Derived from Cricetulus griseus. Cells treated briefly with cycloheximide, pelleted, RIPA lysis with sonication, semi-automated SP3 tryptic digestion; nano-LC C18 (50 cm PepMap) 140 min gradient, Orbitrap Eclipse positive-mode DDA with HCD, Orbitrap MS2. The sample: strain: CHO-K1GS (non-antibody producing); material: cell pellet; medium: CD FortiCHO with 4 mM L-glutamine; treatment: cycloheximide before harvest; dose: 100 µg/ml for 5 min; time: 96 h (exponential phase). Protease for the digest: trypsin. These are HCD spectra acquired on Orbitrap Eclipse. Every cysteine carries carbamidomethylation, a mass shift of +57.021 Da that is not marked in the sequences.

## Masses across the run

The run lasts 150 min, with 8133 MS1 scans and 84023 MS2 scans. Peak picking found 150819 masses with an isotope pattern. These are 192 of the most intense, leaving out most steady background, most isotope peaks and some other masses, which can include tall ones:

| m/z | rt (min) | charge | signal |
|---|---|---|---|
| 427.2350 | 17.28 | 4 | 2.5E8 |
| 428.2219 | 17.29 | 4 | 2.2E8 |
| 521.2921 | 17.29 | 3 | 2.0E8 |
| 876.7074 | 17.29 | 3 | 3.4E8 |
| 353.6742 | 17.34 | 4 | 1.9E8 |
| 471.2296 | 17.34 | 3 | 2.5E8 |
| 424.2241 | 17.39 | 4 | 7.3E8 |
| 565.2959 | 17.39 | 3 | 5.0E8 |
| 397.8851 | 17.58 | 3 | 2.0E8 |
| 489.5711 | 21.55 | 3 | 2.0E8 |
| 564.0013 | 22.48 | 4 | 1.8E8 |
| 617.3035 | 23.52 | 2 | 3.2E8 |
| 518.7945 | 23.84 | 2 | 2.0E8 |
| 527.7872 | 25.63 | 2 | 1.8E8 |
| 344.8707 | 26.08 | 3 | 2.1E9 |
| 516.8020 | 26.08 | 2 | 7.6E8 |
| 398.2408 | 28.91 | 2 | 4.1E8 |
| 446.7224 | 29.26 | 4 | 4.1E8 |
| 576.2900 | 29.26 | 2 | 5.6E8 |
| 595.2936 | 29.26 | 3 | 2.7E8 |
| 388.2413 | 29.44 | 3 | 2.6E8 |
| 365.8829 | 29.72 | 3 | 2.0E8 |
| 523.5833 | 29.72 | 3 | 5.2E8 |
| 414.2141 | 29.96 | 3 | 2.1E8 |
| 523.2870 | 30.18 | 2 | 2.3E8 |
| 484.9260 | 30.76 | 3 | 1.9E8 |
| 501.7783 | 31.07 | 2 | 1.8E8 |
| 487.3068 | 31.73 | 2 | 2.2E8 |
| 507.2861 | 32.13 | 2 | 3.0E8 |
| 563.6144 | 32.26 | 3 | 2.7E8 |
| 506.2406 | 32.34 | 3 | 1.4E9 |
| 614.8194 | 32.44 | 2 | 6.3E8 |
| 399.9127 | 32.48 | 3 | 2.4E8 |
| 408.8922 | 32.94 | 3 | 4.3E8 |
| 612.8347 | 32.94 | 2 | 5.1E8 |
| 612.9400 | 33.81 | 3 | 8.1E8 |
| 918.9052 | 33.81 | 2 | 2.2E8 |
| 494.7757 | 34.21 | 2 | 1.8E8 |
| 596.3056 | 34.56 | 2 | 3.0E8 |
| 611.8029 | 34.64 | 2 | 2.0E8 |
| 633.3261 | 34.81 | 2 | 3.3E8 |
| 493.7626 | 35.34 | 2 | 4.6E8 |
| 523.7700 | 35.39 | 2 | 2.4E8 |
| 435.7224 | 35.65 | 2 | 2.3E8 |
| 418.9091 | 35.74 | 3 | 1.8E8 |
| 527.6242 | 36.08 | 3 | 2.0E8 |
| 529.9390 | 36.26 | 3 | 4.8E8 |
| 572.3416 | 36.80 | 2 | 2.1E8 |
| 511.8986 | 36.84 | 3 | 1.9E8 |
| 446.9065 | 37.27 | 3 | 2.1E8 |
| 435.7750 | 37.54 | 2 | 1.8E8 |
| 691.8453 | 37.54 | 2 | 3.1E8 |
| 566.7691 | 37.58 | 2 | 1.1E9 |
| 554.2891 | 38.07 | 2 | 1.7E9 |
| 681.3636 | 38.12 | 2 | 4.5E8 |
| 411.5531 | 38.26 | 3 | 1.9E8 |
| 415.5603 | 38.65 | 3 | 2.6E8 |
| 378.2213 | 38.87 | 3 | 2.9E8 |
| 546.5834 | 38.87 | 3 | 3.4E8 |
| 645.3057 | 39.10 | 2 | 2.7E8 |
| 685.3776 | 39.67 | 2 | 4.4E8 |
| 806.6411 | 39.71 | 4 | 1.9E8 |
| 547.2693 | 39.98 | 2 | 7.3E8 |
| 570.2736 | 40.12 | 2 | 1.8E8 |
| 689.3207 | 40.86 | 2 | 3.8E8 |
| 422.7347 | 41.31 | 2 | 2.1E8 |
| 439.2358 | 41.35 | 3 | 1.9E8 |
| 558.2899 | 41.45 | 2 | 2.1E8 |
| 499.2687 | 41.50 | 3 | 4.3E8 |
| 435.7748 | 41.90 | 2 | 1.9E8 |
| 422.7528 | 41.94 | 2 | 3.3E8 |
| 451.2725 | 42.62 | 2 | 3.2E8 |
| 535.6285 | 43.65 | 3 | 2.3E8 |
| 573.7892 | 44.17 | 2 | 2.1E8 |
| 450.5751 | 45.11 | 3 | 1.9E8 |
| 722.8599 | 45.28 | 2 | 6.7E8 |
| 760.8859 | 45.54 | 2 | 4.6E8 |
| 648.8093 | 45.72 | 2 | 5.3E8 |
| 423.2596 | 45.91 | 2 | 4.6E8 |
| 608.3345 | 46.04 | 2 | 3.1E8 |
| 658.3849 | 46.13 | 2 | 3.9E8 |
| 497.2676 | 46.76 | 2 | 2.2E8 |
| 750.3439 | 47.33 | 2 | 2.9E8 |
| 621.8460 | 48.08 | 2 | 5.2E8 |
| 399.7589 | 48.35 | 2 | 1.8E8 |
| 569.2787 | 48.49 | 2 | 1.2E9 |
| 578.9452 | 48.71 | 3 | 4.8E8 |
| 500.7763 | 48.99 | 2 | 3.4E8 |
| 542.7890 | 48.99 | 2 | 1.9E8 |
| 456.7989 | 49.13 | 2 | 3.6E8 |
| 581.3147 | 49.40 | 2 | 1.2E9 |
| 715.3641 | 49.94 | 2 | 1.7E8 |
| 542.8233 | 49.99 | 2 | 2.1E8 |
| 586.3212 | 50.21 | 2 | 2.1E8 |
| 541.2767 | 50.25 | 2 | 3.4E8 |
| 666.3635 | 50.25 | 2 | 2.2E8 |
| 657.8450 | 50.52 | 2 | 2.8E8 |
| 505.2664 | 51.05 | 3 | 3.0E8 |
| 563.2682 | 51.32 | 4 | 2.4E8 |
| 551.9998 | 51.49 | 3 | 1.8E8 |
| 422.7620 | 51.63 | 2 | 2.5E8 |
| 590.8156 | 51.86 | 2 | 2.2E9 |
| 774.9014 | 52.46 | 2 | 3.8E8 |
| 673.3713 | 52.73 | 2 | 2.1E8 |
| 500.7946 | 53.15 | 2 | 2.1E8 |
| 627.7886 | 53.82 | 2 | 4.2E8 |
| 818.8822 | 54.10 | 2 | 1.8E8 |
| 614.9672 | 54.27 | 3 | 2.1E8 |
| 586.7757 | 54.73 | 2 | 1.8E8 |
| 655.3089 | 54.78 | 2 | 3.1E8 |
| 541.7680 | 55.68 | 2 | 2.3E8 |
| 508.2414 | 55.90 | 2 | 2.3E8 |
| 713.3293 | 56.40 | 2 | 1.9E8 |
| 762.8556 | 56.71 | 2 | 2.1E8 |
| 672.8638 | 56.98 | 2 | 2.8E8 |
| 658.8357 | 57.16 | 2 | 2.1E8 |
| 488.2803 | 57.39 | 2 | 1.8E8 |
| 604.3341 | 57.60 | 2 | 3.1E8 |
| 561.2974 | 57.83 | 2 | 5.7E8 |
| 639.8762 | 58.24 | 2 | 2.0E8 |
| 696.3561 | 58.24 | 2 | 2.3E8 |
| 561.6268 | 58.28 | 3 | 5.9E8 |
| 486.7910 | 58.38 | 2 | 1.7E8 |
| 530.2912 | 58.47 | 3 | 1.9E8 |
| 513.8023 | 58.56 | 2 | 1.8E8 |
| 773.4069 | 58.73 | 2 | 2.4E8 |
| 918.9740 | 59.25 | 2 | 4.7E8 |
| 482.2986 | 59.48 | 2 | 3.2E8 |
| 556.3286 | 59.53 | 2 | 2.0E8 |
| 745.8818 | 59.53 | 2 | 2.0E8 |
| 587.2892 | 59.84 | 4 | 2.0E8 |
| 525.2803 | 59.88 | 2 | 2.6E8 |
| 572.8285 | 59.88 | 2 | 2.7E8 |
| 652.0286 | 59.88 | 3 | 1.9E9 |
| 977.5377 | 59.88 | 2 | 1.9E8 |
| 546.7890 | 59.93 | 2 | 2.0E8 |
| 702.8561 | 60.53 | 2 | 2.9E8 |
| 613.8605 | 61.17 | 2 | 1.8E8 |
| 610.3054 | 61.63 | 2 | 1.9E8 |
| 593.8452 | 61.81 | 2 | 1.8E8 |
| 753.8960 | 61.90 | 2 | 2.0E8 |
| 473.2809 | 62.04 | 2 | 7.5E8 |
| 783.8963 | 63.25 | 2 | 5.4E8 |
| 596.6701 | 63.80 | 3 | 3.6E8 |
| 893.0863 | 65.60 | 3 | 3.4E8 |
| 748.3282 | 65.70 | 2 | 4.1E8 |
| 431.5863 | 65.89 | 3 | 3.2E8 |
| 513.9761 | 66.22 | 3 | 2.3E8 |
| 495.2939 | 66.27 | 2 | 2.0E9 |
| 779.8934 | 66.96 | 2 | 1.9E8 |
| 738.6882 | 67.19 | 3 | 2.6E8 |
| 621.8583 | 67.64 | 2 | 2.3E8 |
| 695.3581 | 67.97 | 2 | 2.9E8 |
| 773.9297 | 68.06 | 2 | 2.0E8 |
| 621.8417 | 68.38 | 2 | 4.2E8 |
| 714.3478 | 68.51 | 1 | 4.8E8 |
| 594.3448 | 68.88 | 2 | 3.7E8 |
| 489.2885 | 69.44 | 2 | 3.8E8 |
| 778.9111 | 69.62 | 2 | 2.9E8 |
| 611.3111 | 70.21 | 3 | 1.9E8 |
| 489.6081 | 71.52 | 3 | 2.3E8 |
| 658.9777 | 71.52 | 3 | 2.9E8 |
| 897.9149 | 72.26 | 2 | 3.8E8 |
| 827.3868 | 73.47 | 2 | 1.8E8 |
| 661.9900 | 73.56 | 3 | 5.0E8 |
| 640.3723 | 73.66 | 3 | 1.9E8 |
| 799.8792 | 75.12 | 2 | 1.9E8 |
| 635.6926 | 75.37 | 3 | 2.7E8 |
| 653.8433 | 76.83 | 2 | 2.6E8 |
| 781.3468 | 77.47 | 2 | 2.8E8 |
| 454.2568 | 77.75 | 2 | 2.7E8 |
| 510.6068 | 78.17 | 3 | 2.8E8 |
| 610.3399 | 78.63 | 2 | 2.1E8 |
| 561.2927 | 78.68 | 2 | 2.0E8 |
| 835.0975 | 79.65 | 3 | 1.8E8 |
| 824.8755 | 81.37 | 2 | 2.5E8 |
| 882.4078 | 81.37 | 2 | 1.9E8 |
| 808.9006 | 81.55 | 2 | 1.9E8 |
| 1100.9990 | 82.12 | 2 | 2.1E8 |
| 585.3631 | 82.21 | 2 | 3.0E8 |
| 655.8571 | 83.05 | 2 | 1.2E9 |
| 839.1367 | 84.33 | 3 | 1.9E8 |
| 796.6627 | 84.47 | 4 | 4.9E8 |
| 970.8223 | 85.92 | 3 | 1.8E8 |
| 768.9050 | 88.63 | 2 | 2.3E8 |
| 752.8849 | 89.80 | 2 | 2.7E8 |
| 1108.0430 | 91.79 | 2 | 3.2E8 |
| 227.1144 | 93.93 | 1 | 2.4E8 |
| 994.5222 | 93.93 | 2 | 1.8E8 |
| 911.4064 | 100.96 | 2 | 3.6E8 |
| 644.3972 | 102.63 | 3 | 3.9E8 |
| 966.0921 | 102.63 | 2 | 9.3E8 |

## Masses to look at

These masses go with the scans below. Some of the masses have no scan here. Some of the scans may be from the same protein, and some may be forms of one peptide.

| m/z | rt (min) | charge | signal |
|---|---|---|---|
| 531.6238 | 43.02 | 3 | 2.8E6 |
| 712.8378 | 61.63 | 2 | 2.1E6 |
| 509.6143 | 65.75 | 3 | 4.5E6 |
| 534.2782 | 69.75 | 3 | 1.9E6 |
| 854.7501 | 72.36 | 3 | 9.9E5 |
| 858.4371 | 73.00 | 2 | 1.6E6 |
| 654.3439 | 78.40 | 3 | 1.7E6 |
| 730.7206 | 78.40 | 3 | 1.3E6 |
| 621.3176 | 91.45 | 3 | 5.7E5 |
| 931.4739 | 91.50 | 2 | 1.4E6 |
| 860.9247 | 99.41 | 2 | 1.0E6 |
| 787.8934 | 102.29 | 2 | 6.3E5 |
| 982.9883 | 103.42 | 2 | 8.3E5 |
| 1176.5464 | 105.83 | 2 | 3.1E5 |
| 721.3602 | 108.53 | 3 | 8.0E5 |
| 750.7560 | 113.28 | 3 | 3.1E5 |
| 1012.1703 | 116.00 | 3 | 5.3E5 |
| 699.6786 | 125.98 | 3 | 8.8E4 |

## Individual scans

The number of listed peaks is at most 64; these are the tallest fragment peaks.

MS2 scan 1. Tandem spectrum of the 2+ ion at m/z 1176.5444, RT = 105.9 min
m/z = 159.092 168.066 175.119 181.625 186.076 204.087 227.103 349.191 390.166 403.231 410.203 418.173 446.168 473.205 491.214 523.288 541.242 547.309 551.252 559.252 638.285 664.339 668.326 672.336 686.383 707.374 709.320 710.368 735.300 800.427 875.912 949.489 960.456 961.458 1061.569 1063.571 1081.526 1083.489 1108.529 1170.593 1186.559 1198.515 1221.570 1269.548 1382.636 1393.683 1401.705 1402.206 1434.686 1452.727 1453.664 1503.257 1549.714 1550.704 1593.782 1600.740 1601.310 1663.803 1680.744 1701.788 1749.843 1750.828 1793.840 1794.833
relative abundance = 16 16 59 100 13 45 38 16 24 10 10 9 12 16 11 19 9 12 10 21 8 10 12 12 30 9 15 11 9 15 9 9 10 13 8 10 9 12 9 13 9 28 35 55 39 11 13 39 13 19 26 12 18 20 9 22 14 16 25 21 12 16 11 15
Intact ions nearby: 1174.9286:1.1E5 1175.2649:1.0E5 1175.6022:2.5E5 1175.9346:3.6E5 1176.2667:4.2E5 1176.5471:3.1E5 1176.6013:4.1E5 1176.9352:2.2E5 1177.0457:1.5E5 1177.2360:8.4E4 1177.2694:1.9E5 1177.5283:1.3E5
Proposed peptide: SGDWLLMDNVNFCNPSVLDR, 99%
Fragment ions:
imm. W: 159.092
y1+: 175.119
y3+: 403.231
a4+: 418.173
b4+: 446.168
b5-H2O+: 541.242
b5+: 559.252
b6+: 672.336
y6+: 686.383
y7+: 800.427
y8+: 960.456
y10+: 1221.570
y12+: 1434.686
y13+: 1549.714
y13+ 13C: 1550.704
y14+: 1680.744
y15+: 1793.840
y15+ 13C: 1794.833

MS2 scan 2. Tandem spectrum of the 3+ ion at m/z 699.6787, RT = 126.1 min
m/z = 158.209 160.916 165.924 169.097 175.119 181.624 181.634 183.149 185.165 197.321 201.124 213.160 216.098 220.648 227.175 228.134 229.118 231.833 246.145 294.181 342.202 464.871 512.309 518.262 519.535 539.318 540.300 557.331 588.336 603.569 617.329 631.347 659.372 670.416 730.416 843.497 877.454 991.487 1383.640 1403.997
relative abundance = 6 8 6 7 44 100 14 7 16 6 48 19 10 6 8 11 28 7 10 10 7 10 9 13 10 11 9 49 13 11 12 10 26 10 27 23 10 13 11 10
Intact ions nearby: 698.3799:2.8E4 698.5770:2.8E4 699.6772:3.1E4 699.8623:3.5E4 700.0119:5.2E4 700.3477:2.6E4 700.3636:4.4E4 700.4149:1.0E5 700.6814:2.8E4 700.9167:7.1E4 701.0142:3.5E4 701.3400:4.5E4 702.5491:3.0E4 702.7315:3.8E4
Proposed peptide: DILSWVNFMNSMAAEAAVK, 90%
Fragment ions:
a2+: 201.124
b2+: 229.118
b3+: 342.202
y6+: 588.336
y7+: 659.372
y10+: 991.487
y13+: 1383.640

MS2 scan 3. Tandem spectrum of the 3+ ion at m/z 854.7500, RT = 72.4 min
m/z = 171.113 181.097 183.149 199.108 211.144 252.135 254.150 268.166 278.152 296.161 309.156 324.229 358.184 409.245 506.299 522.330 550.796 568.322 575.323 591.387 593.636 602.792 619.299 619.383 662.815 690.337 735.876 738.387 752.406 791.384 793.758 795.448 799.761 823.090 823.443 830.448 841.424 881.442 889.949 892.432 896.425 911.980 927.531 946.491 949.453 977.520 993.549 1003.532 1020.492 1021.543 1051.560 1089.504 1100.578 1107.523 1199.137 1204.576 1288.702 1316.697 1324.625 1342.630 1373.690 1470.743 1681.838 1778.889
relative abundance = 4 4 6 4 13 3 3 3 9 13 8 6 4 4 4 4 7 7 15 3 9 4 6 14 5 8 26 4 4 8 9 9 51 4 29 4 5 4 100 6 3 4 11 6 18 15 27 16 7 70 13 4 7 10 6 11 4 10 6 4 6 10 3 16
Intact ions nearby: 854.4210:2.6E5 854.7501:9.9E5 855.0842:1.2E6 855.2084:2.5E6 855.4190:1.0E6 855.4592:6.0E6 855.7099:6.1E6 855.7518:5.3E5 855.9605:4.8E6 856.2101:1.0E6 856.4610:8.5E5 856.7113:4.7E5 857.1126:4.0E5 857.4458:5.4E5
Proposed peptide: GPVLN[Deamidated]GHSISDYTLSAGTTAMNAQR, 75%
Fragment ions:
b3+: 254.150
y5+: 619.299
b13-H2O++: 662.815
y6+: 690.337
y7+: 791.384
y8+: 892.432
y9+: 949.453
y10+: 1020.492
y11-H2O+: 1089.504
y11+: 1107.523
y23++: 1204.576
b13-H2O+: 1324.625
b13+: 1342.630

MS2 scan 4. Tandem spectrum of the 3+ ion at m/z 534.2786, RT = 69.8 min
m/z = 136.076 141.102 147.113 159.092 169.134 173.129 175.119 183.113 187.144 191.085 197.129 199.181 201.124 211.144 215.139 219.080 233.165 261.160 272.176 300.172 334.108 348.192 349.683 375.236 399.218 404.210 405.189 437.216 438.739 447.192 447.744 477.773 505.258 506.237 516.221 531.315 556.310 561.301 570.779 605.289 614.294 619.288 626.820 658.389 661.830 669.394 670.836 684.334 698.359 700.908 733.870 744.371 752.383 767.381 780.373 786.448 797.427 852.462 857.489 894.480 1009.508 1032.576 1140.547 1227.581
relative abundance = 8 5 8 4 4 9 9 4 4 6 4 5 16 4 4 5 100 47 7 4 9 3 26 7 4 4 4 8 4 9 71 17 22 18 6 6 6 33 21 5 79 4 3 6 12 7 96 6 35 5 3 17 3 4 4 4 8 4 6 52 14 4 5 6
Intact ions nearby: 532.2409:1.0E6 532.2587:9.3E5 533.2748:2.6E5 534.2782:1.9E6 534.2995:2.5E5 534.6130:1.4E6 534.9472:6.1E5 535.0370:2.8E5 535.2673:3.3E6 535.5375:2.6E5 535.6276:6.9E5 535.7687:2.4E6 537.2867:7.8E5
Proposed peptide: LFLSMDPVHGEISR, 99%
Fragment ions:
int. PV-CO: 169.134
int. LS-CO: 173.129
y1+: 175.119
int. LS-H2O: 183.113
int. SM-CO: 191.085
int. PV: 197.129
int. LS: 201.124
int. SM: 219.080
a2+: 233.165
b2+: 261.160
int. SMD: 334.108
int. FLS: 348.192
y6++: 349.683
y3+: 375.236
y7++: 399.218
int. HGEI: 437.216
y8-H2O++: 438.739
int. LSMD: 447.192
y8++: 447.744
y9++: 505.258
y5+: 561.301
y10++: 570.779
y11-H2O++: 605.289
y11++: 614.294
y12-H2O++: 661.830
y12++: 670.836
y6+: 698.359
y13++: 744.371
y7+: 797.427
y8+: 894.480
y9+: 1009.508
y10+: 1140.547
y11+: 1227.581

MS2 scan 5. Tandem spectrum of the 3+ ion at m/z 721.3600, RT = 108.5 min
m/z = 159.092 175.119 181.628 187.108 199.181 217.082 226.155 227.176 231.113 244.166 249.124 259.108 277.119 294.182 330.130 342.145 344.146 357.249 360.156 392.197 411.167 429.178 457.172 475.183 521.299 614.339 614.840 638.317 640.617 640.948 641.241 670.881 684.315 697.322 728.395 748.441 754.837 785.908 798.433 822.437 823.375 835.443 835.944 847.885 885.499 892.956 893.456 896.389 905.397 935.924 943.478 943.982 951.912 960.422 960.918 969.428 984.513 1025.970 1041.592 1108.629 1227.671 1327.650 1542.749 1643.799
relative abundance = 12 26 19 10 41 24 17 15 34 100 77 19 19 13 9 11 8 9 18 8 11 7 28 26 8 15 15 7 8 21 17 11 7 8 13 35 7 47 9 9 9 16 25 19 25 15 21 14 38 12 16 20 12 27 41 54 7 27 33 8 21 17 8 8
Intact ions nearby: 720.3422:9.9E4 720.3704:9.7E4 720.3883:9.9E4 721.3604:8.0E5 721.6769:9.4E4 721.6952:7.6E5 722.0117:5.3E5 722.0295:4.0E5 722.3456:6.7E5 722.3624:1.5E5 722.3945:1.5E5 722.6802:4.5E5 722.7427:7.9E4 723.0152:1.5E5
Proposed peptide: EFTDVDDLWGVHPFFIPK, 99%
Fragment ions:
imm. W: 159.092
int. TD: 217.082
y2-H2O+: 226.155
y2+: 244.166
a2+: 249.124
b2-H2O+: 259.108
b2+: 277.119
int. DVD: 330.130
int. DDL: 344.146
y3+: 357.249
b3-H2O+: 360.156
int. PFF: 392.197
b4-H2O+: 475.183
y9++: 521.299
y10++: 614.339
y10++ 13C: 614.840
y11++: 670.881
y12++: 728.395
y6+: 748.441
y13++: 785.908
y14++: 835.443
y14++ 13C: 835.944
y7+: 885.499
y15++: 892.956
y15++ 13C: 893.456
y16++: 943.478
y16++ 13C: 943.982
y9+: 1041.592
y10+: 1227.671

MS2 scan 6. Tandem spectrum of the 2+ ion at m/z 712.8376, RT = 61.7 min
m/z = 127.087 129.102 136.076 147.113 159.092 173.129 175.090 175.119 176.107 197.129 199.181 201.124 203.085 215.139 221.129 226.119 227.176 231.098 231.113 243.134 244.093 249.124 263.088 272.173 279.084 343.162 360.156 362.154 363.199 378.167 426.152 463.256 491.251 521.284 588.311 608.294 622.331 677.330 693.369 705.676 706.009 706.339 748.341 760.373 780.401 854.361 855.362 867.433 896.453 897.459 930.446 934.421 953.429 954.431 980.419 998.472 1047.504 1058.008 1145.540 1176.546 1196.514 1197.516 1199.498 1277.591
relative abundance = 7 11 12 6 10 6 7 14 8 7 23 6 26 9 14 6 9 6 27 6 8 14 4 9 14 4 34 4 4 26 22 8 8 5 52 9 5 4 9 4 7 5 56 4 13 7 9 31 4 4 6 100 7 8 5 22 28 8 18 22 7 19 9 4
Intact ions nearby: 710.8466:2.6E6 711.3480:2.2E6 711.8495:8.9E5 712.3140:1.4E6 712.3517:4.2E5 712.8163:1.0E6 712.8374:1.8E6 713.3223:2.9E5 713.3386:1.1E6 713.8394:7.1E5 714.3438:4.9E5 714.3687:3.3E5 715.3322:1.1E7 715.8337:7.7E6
Proposed peptide: FTEIWCPQSTR, 99%
Fragment ions:
imm. W: 159.092
y1+: 175.119
int. EI-CO: 215.139
a2+: 221.129
int. PQ: 226.119
int. TE: 231.098
b2-H2O+: 231.113
int. EI: 243.134
b2+: 249.124
b3-H2O+: 360.156
y3+: 363.199
b3+: 378.167
a4+: 463.256
b4+: 491.251
y5+: 588.311
b5+: 677.330
y6+: 748.341
b7+: 934.421
y8+: 1047.504
y9+: 1176.546
y10+: 1277.591
Probably co-isolated: M[Oxidation]MFMSSATAFQR/2 at m/z 712.31, with b2+ 279.084, b3+ 426.152, y4+ 521.284, y5+ 622.331, y6+ 693.369, y7+ 780.401, y8+ 867.433, y9+ 998.472, y10+ 1145.540

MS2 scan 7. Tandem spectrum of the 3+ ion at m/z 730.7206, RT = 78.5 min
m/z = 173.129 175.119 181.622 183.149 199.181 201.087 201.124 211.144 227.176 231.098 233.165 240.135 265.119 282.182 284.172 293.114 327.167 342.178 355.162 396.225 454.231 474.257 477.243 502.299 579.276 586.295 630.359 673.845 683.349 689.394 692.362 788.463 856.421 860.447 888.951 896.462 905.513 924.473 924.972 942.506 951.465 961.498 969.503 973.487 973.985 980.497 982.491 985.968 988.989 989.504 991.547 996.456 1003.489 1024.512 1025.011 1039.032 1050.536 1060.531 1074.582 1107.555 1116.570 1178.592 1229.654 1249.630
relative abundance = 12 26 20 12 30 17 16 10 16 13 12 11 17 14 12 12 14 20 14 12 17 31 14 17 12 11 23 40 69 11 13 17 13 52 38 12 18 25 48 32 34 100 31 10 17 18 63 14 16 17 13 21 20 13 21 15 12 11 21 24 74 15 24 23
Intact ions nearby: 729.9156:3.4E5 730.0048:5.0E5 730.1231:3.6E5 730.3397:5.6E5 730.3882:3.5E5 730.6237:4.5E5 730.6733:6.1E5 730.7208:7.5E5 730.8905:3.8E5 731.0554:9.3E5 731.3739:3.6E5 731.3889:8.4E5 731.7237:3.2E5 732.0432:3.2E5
Proposed peptide: LLDDNRELFITETQEVVR, 99%
Fragment ions:
y1+: 175.119
a2+: 199.181
b2+: 227.176
int. TE: 231.098
y4+: 502.299
y5+: 630.359
b7+: 856.421
y7+: 860.447
y15++: 924.972
y8+: 961.498
b8+: 969.503
y16-H2O++: 973.487
y16-NH3++: 973.985
y16++: 982.491
y17++: 1039.032
y9+: 1074.582
b9+: 1116.570
b10+: 1229.654

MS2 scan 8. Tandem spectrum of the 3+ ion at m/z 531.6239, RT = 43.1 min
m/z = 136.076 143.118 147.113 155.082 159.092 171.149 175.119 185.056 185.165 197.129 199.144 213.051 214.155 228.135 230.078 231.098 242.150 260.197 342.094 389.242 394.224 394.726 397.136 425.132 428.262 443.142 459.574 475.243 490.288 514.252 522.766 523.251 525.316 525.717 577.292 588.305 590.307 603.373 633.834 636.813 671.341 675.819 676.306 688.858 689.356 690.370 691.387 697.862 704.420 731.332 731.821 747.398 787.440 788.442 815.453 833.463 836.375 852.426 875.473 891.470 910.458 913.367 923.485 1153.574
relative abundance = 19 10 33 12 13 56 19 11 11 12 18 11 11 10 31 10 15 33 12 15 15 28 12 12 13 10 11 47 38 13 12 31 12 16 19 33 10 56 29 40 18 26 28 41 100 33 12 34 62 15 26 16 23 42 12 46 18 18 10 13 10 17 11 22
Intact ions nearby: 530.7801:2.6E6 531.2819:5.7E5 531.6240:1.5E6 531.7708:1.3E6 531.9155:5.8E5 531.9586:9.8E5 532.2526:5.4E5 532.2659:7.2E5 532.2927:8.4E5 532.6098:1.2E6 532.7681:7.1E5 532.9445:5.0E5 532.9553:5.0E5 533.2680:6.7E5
Proposed peptide: VVQLTEYQKDELK, 99%
Fragment ions:
imm. Y: 136.076
y1+: 147.113
a2+: 171.149
b2+: 199.144
y2+: 260.197
y3+: 389.242
y9++: 577.292
y10++: 633.834
y11-H2O++: 688.858
y11-NH3++: 689.356
y11++: 697.862
y12++: 747.398
y7+: 923.485
y9+: 1153.574
Probably co-isolated: DNETLTELK/2 at m/z 531.77, with b2+ 230.078, y4+ 490.288, y5+ 603.373, y6+ 704.420, y7+ 833.463

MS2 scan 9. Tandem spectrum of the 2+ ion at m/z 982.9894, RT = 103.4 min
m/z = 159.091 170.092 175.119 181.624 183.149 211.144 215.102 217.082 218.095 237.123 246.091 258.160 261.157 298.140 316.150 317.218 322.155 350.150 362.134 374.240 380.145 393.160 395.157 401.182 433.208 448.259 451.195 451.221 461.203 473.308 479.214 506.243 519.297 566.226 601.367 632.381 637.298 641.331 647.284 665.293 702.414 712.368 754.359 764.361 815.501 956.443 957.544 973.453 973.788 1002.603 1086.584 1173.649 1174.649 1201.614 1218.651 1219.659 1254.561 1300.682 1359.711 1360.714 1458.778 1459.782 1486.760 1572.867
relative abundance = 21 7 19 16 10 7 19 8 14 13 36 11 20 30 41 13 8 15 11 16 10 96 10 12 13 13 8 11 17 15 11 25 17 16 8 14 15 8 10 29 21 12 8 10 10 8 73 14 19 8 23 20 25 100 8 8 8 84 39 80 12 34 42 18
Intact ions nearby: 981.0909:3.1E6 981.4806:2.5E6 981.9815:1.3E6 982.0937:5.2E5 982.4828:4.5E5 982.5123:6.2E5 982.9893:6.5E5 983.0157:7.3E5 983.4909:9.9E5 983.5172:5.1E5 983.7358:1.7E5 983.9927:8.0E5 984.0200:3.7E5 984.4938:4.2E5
Proposed peptide: VDTYWVDEPEVLAMAVK, 99%
Fragment ions:
imm. W: 159.091
b2+: 215.102
int. DT: 217.082
b3-H2O+: 298.140
b3+: 316.150
y3+: 317.218
int. YW-CO: 322.155
int. YW: 350.150
int. DTY-H2O: 362.134
int. DTY: 380.145
int. WVD: 401.182
y4+: 448.259
int. TYW: 451.195
a4+: 451.221
b4-H2O+: 461.203
b4+: 479.214
y5+: 519.297
int. DTYW: 566.226
y6+: 632.381
a5+: 637.298
int. PEVLAM: 641.331
b5-H2O+: 647.284
b5+: 665.293
b6+: 764.361
y9+: 957.544
y10+: 1086.584
y11+: 1201.614
y12+: 1300.682
y13+: 1486.760
Probably co-isolated: NMFLVGEGDSVITQVLNK/2 at m/z 982.51, with b2+ 246.091, y2+ 261.157, y3+ 374.240, b3+ 393.160, y4+ 473.308, b4+ 506.243, y5+ 601.367, y6+ 702.414, y7+ 815.501, y11+ 1173.649, y13+ 1359.711, y14+ 1458.778

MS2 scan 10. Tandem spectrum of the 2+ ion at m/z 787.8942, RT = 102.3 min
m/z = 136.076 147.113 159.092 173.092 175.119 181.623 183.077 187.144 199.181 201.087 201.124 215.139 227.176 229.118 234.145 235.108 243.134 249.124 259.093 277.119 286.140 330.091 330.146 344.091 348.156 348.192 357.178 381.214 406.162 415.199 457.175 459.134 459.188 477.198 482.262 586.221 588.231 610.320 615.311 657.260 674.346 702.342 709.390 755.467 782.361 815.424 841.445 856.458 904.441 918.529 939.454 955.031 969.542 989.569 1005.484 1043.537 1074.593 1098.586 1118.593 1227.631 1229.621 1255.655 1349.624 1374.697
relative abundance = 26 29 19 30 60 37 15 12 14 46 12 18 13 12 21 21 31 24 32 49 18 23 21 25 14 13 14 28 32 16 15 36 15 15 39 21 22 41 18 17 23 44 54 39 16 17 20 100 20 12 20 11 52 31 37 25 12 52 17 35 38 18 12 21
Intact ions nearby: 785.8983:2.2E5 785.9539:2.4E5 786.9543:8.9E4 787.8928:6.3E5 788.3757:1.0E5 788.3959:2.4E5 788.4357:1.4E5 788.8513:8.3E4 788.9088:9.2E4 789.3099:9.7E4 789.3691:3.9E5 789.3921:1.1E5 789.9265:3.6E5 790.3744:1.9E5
Proposed peptide: EAFEELFVQTFSK, 99%
Fragment ions:
y1+: 147.113
a2+: 173.092
b2-H2O+: 183.077
b2+: 201.087
y2+: 234.145
b3-H2O+: 330.146
b3+: 348.156
y3+: 381.214
int. FEE: 406.162
b4-H2O+: 459.188
b4+: 477.198
y4+: 482.262
b5-H2O+: 588.231
y5+: 610.320
y6+: 709.390
y7+: 856.458
y8+: 969.542
y9+: 1098.586
y10+: 1227.631
y11+: 1374.697

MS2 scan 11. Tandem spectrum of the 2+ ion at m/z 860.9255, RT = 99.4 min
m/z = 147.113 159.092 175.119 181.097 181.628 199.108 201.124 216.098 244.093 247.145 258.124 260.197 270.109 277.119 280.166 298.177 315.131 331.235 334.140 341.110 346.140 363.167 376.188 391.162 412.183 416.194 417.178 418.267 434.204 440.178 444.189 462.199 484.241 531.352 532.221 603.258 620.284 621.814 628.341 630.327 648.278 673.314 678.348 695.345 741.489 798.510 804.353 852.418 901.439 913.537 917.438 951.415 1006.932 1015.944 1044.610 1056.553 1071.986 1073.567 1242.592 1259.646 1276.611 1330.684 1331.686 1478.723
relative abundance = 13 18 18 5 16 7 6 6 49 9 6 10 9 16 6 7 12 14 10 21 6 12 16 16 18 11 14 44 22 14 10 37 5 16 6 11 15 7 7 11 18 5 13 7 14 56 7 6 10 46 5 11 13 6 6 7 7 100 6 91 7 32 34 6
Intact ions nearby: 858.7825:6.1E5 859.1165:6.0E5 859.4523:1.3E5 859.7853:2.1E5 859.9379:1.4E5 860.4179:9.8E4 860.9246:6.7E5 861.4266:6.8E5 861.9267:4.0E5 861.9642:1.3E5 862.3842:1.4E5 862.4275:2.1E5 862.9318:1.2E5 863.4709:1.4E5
Proposed peptide: GGEFAWCDGPLLSALK, 99%
Fragment ions:
y1+: 147.113
imm. W: 159.092
int. LS: 201.124
a3+: 216.098
b3+: 244.093
int. AW: 258.124
y2+: 260.197
int. DGP: 270.109
int. EF: 277.119
y3+: 331.235
int. GEF: 334.140
a4+: 363.167
b4+: 391.162
y4+: 418.267
a5+: 434.204
b5-H2O+: 444.189
b5+: 462.199
y5+: 531.352
a6+: 620.284
y11-NH3++: 621.814
y11++: 630.327
b6+: 648.278
y7+: 741.489
y8+: 798.510
parent-NH3++: 852.418
y9+: 913.537
y10+: 1073.567
y11+: 1259.646
y12+: 1330.684
y12+ 13C: 1331.686

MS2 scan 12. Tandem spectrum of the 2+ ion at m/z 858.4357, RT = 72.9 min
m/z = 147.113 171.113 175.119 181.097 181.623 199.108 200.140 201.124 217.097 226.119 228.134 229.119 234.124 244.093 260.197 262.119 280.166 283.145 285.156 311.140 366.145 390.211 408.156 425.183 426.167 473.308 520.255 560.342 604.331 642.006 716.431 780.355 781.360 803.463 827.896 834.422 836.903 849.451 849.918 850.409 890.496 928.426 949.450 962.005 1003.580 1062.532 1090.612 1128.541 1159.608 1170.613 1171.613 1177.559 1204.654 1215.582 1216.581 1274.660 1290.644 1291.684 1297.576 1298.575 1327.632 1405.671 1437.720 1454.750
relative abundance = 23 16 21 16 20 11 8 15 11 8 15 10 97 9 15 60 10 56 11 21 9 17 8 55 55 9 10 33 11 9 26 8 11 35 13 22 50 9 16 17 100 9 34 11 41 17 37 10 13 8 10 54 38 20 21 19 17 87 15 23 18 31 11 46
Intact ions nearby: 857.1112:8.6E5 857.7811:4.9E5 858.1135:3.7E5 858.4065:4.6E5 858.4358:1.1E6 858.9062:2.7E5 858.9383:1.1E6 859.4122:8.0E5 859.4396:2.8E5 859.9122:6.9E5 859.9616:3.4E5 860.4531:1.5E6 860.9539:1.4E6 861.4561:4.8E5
Proposed peptide: NFYSNSLSSGVSNVLK, 99%
Fragment ions:
y1+: 147.113
int. SL: 201.124
a2+: 234.124
y2+: 260.197
b2+: 262.119
int. FY-CO: 283.145
int. FY: 311.140
b3-NH3+: 408.156
b3+: 425.183
y4+: 473.308
y5+: 560.342
y7+: 716.431
y8+: 803.463
parent-NH3++: 849.918
y9+: 890.496
y10+: 1003.580
y11+: 1090.612
y12+: 1204.654
y13-NH3+: 1274.660
y13+: 1291.684
y14-NH3+: 1437.720
y14+: 1454.750

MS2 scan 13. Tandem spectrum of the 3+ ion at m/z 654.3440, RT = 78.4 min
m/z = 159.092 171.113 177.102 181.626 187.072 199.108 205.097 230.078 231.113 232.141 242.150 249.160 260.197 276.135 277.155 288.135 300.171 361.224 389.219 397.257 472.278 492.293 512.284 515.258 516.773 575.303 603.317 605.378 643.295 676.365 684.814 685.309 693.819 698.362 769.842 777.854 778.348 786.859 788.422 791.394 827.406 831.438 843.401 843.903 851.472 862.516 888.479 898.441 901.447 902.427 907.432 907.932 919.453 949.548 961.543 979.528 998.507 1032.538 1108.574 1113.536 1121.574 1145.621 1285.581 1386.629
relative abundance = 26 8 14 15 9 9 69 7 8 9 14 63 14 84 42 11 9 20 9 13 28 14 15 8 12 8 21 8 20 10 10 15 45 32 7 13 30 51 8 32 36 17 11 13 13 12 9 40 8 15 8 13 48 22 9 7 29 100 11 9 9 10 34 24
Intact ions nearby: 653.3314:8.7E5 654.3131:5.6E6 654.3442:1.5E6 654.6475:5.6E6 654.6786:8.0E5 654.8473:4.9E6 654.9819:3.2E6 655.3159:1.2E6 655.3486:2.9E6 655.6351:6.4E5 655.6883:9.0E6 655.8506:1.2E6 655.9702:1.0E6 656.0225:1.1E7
Proposed peptide: GELSSFLTKPVWTPQDR, 90%
Fragment ions:
imm. W: 159.092
b2+: 187.072
y4+: 515.258
y14++: 831.438
y7+: 901.447
y8+: 998.507
Probably co-isolated: FGALWTGDNTAEWDHLK/3 at m/z 654.31, with b2+ 205.097, y2+ 260.197, b3+ 276.135, b4+ 389.219, y3+ 397.257, y4+ 512.284, y5+ 698.362, y6+ 827.406, y7+ 898.441, y9+ 1113.536, y11+ 1285.581, y12+ 1386.629

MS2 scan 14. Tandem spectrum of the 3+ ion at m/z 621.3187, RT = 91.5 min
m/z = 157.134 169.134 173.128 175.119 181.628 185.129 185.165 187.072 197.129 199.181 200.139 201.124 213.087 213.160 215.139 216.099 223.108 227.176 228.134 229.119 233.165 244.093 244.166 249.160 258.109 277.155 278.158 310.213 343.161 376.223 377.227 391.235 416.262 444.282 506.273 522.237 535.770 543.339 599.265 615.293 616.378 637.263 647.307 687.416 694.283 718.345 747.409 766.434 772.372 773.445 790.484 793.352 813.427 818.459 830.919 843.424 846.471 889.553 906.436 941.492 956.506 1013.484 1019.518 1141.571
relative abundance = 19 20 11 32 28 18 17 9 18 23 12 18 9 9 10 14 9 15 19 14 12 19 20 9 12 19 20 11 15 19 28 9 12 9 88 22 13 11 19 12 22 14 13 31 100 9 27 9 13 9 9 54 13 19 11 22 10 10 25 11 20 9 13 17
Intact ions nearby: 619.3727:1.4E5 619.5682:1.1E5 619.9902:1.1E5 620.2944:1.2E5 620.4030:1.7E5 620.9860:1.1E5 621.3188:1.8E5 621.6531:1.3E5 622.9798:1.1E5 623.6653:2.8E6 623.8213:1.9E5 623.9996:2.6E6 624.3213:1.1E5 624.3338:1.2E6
Proposed peptide: ALEFGEPVLLVGDTGCGK, 90%
Fragment ions:
a2+: 157.134
b2+: 185.129
int. PVL: 310.213
y5+: 522.237
y6+: 637.263
b6+: 647.307
y7+: 694.283
y8+: 793.352
b8+: 843.424
y9+: 906.436
b9+: 956.506
y10+: 1019.518
Probably co-isolated: NEVQSLNQEMASLLQR/3 at m/z 620.65, with y1+ 175.119, b2+ 244.093, b3+ 343.161, y3+ 416.262, y5+ 616.378, y6+ 687.416, y7+ 818.459

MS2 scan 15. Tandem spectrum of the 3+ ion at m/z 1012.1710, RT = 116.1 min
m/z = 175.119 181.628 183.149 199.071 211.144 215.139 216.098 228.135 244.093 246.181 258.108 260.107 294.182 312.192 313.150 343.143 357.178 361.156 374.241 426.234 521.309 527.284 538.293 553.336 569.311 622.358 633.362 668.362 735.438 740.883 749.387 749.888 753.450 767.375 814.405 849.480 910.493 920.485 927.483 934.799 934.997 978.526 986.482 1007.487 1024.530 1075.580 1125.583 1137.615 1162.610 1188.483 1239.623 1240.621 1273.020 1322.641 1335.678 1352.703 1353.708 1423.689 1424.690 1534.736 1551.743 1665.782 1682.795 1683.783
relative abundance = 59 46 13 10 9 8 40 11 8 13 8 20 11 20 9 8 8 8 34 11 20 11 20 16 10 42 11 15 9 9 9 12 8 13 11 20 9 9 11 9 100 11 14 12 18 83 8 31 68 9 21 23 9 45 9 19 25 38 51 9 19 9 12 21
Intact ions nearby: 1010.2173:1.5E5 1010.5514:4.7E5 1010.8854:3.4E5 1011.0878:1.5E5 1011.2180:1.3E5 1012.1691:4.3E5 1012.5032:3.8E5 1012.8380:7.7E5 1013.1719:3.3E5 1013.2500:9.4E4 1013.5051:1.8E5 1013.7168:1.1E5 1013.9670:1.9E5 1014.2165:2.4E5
Proposed peptide: SQPLTLQDLENIMQTCSPENLTFGAVK, 99%
Fragment ions:
int. PL-CO: 183.149
b2-NH3+: 199.071
int. PL: 211.144
int. LT: 215.139
b2+: 216.098
int. NI: 228.135
int. QD: 244.093
y2+: 246.181
int. MQ: 260.107
int. PLT-H2O: 294.182
int. PLT: 312.192
b3+: 313.150
int. MQT-H2O: 343.143
int. LQD: 357.178
int. MQT: 361.156
y4+: 374.241
b4+: 426.234
y5+: 521.309
b5+: 527.284
y10++: 538.293
int. PLTLQ: 553.336
y6+: 622.358
int. PLTLQD: 668.362
y7+: 735.438
y14-H2O++: 767.375
y8+: 849.480
y9+: 978.526
y10+: 1075.580
b10+: 1125.583
y11+: 1162.610
b11+: 1239.623
b11+ 13C: 1240.621
y12+: 1322.641
b12-NH3+: 1335.678
b12+: 1352.703
b12+ 13C: 1353.708
y13+: 1423.689
y13+ 13C: 1424.690
y14-NH3+: 1534.736
y14+: 1551.743
y15+: 1682.795

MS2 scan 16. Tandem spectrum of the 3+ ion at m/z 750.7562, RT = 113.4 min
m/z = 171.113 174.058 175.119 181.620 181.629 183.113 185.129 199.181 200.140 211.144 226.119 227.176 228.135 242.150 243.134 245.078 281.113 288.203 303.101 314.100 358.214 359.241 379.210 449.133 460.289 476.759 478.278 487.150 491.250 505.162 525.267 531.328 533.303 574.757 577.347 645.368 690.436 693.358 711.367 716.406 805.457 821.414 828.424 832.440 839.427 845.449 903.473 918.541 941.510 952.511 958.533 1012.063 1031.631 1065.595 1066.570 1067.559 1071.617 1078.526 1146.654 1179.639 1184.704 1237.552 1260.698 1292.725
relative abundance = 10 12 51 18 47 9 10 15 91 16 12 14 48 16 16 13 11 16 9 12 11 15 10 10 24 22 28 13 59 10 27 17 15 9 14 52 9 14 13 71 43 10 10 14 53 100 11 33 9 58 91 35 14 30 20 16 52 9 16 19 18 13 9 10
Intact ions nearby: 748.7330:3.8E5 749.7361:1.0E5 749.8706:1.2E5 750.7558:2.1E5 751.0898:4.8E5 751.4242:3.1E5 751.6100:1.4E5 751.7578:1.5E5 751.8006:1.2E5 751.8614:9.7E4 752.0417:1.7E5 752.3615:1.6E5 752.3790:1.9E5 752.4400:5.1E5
Proposed peptide: NIPQGLESVQILLEANATALR, 99%
Fragment ions:
int. GL: 171.113
y1+: 175.119
int. AL: 185.129
int. IL-CO: 199.181
a2+: 200.140
int. IP: 211.144
int. PQ: 226.119
int. IL: 227.176
b2+: 228.135
int. QI: 242.150
int. LE: 243.134
y2+: 288.203
y3+: 359.241
y4+: 460.289
int. PQGLE: 525.267
y5+: 531.328
y6+: 645.368
y7+: 716.406
y15-H2O++: 805.457
b8-H2O+: 821.414
y8-NH3+: 828.424
b8+: 839.427
y8+: 845.449
y9-NH3+: 941.510
y9+: 958.533
y19++: 1012.063
y10+: 1071.617
b11+: 1179.639
y11+: 1184.704
b12+: 1292.725

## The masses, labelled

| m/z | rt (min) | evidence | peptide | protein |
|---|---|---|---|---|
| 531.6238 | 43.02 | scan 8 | VVQLTEYQKDELK | Mdn1 |
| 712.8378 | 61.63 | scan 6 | FTEIWCPQSTR | Mdn1 |
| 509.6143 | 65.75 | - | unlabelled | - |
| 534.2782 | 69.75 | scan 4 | LFLSMDPVHGEISR | Mdn1 |
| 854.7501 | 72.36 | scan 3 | GPVLN[Deamidated]GHSISDYTLSAGTTAMNAQR (uncertain) | Mdn1, if the peptide is right |
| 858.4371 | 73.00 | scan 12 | NFYSNSLSSGVSNVLK | Mdn1 |
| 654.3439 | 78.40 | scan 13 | GELSSFLTKPVWTPQDR | Mdn1 |
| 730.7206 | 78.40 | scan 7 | LLDDNRELFITETQEVVR | Mdn1 |
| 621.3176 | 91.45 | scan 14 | ALEFGEPVLLVGDTGCGK | Mdn1 |
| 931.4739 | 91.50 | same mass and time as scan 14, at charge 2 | ALEFGEPVLLVGDTGCGK | Mdn1 |
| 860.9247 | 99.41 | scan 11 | GGEFAWCDGPLLSALK | Mdn1 |
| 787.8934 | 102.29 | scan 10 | EAFEELFVQTFSK | Mdn1 |
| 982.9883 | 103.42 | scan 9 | VDTYWVDEPEVLAMAVK | Mdn1 |
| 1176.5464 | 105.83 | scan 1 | SGDWLLMDNVNFCNPSVLDR | Mdn1 |
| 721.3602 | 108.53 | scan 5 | EFTDVDDLWGVHPFFIPK | Mdn1 |
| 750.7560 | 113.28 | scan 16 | NIPQGLESVQILLEANATALR | Mdn1 |
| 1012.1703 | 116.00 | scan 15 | SQPLTLQDLENIMQTCSPENLTFGAVK | Mdn1 |
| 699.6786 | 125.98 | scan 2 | DILSWVNFMNSMAAEAAVK | Mdn1 |

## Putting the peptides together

- Scans 1, 2, 4, 5, 6, 7, 8, 9, 10, 11, 12, 13, 14, 15 and 16: 15 peptides of Midasin (Mdn1, A0A9J7FJL6). These scans cover residues 25-41, 727-739, 1164-1181, 1376-1393, 1536-1546, 1600-1618, 1671-1683, 1692-1709, 1796-1811, 2231-2250, 2284-2297, 2474-2517 and 2541-2577 of its 5586 residues. Scan 3 may belong here too.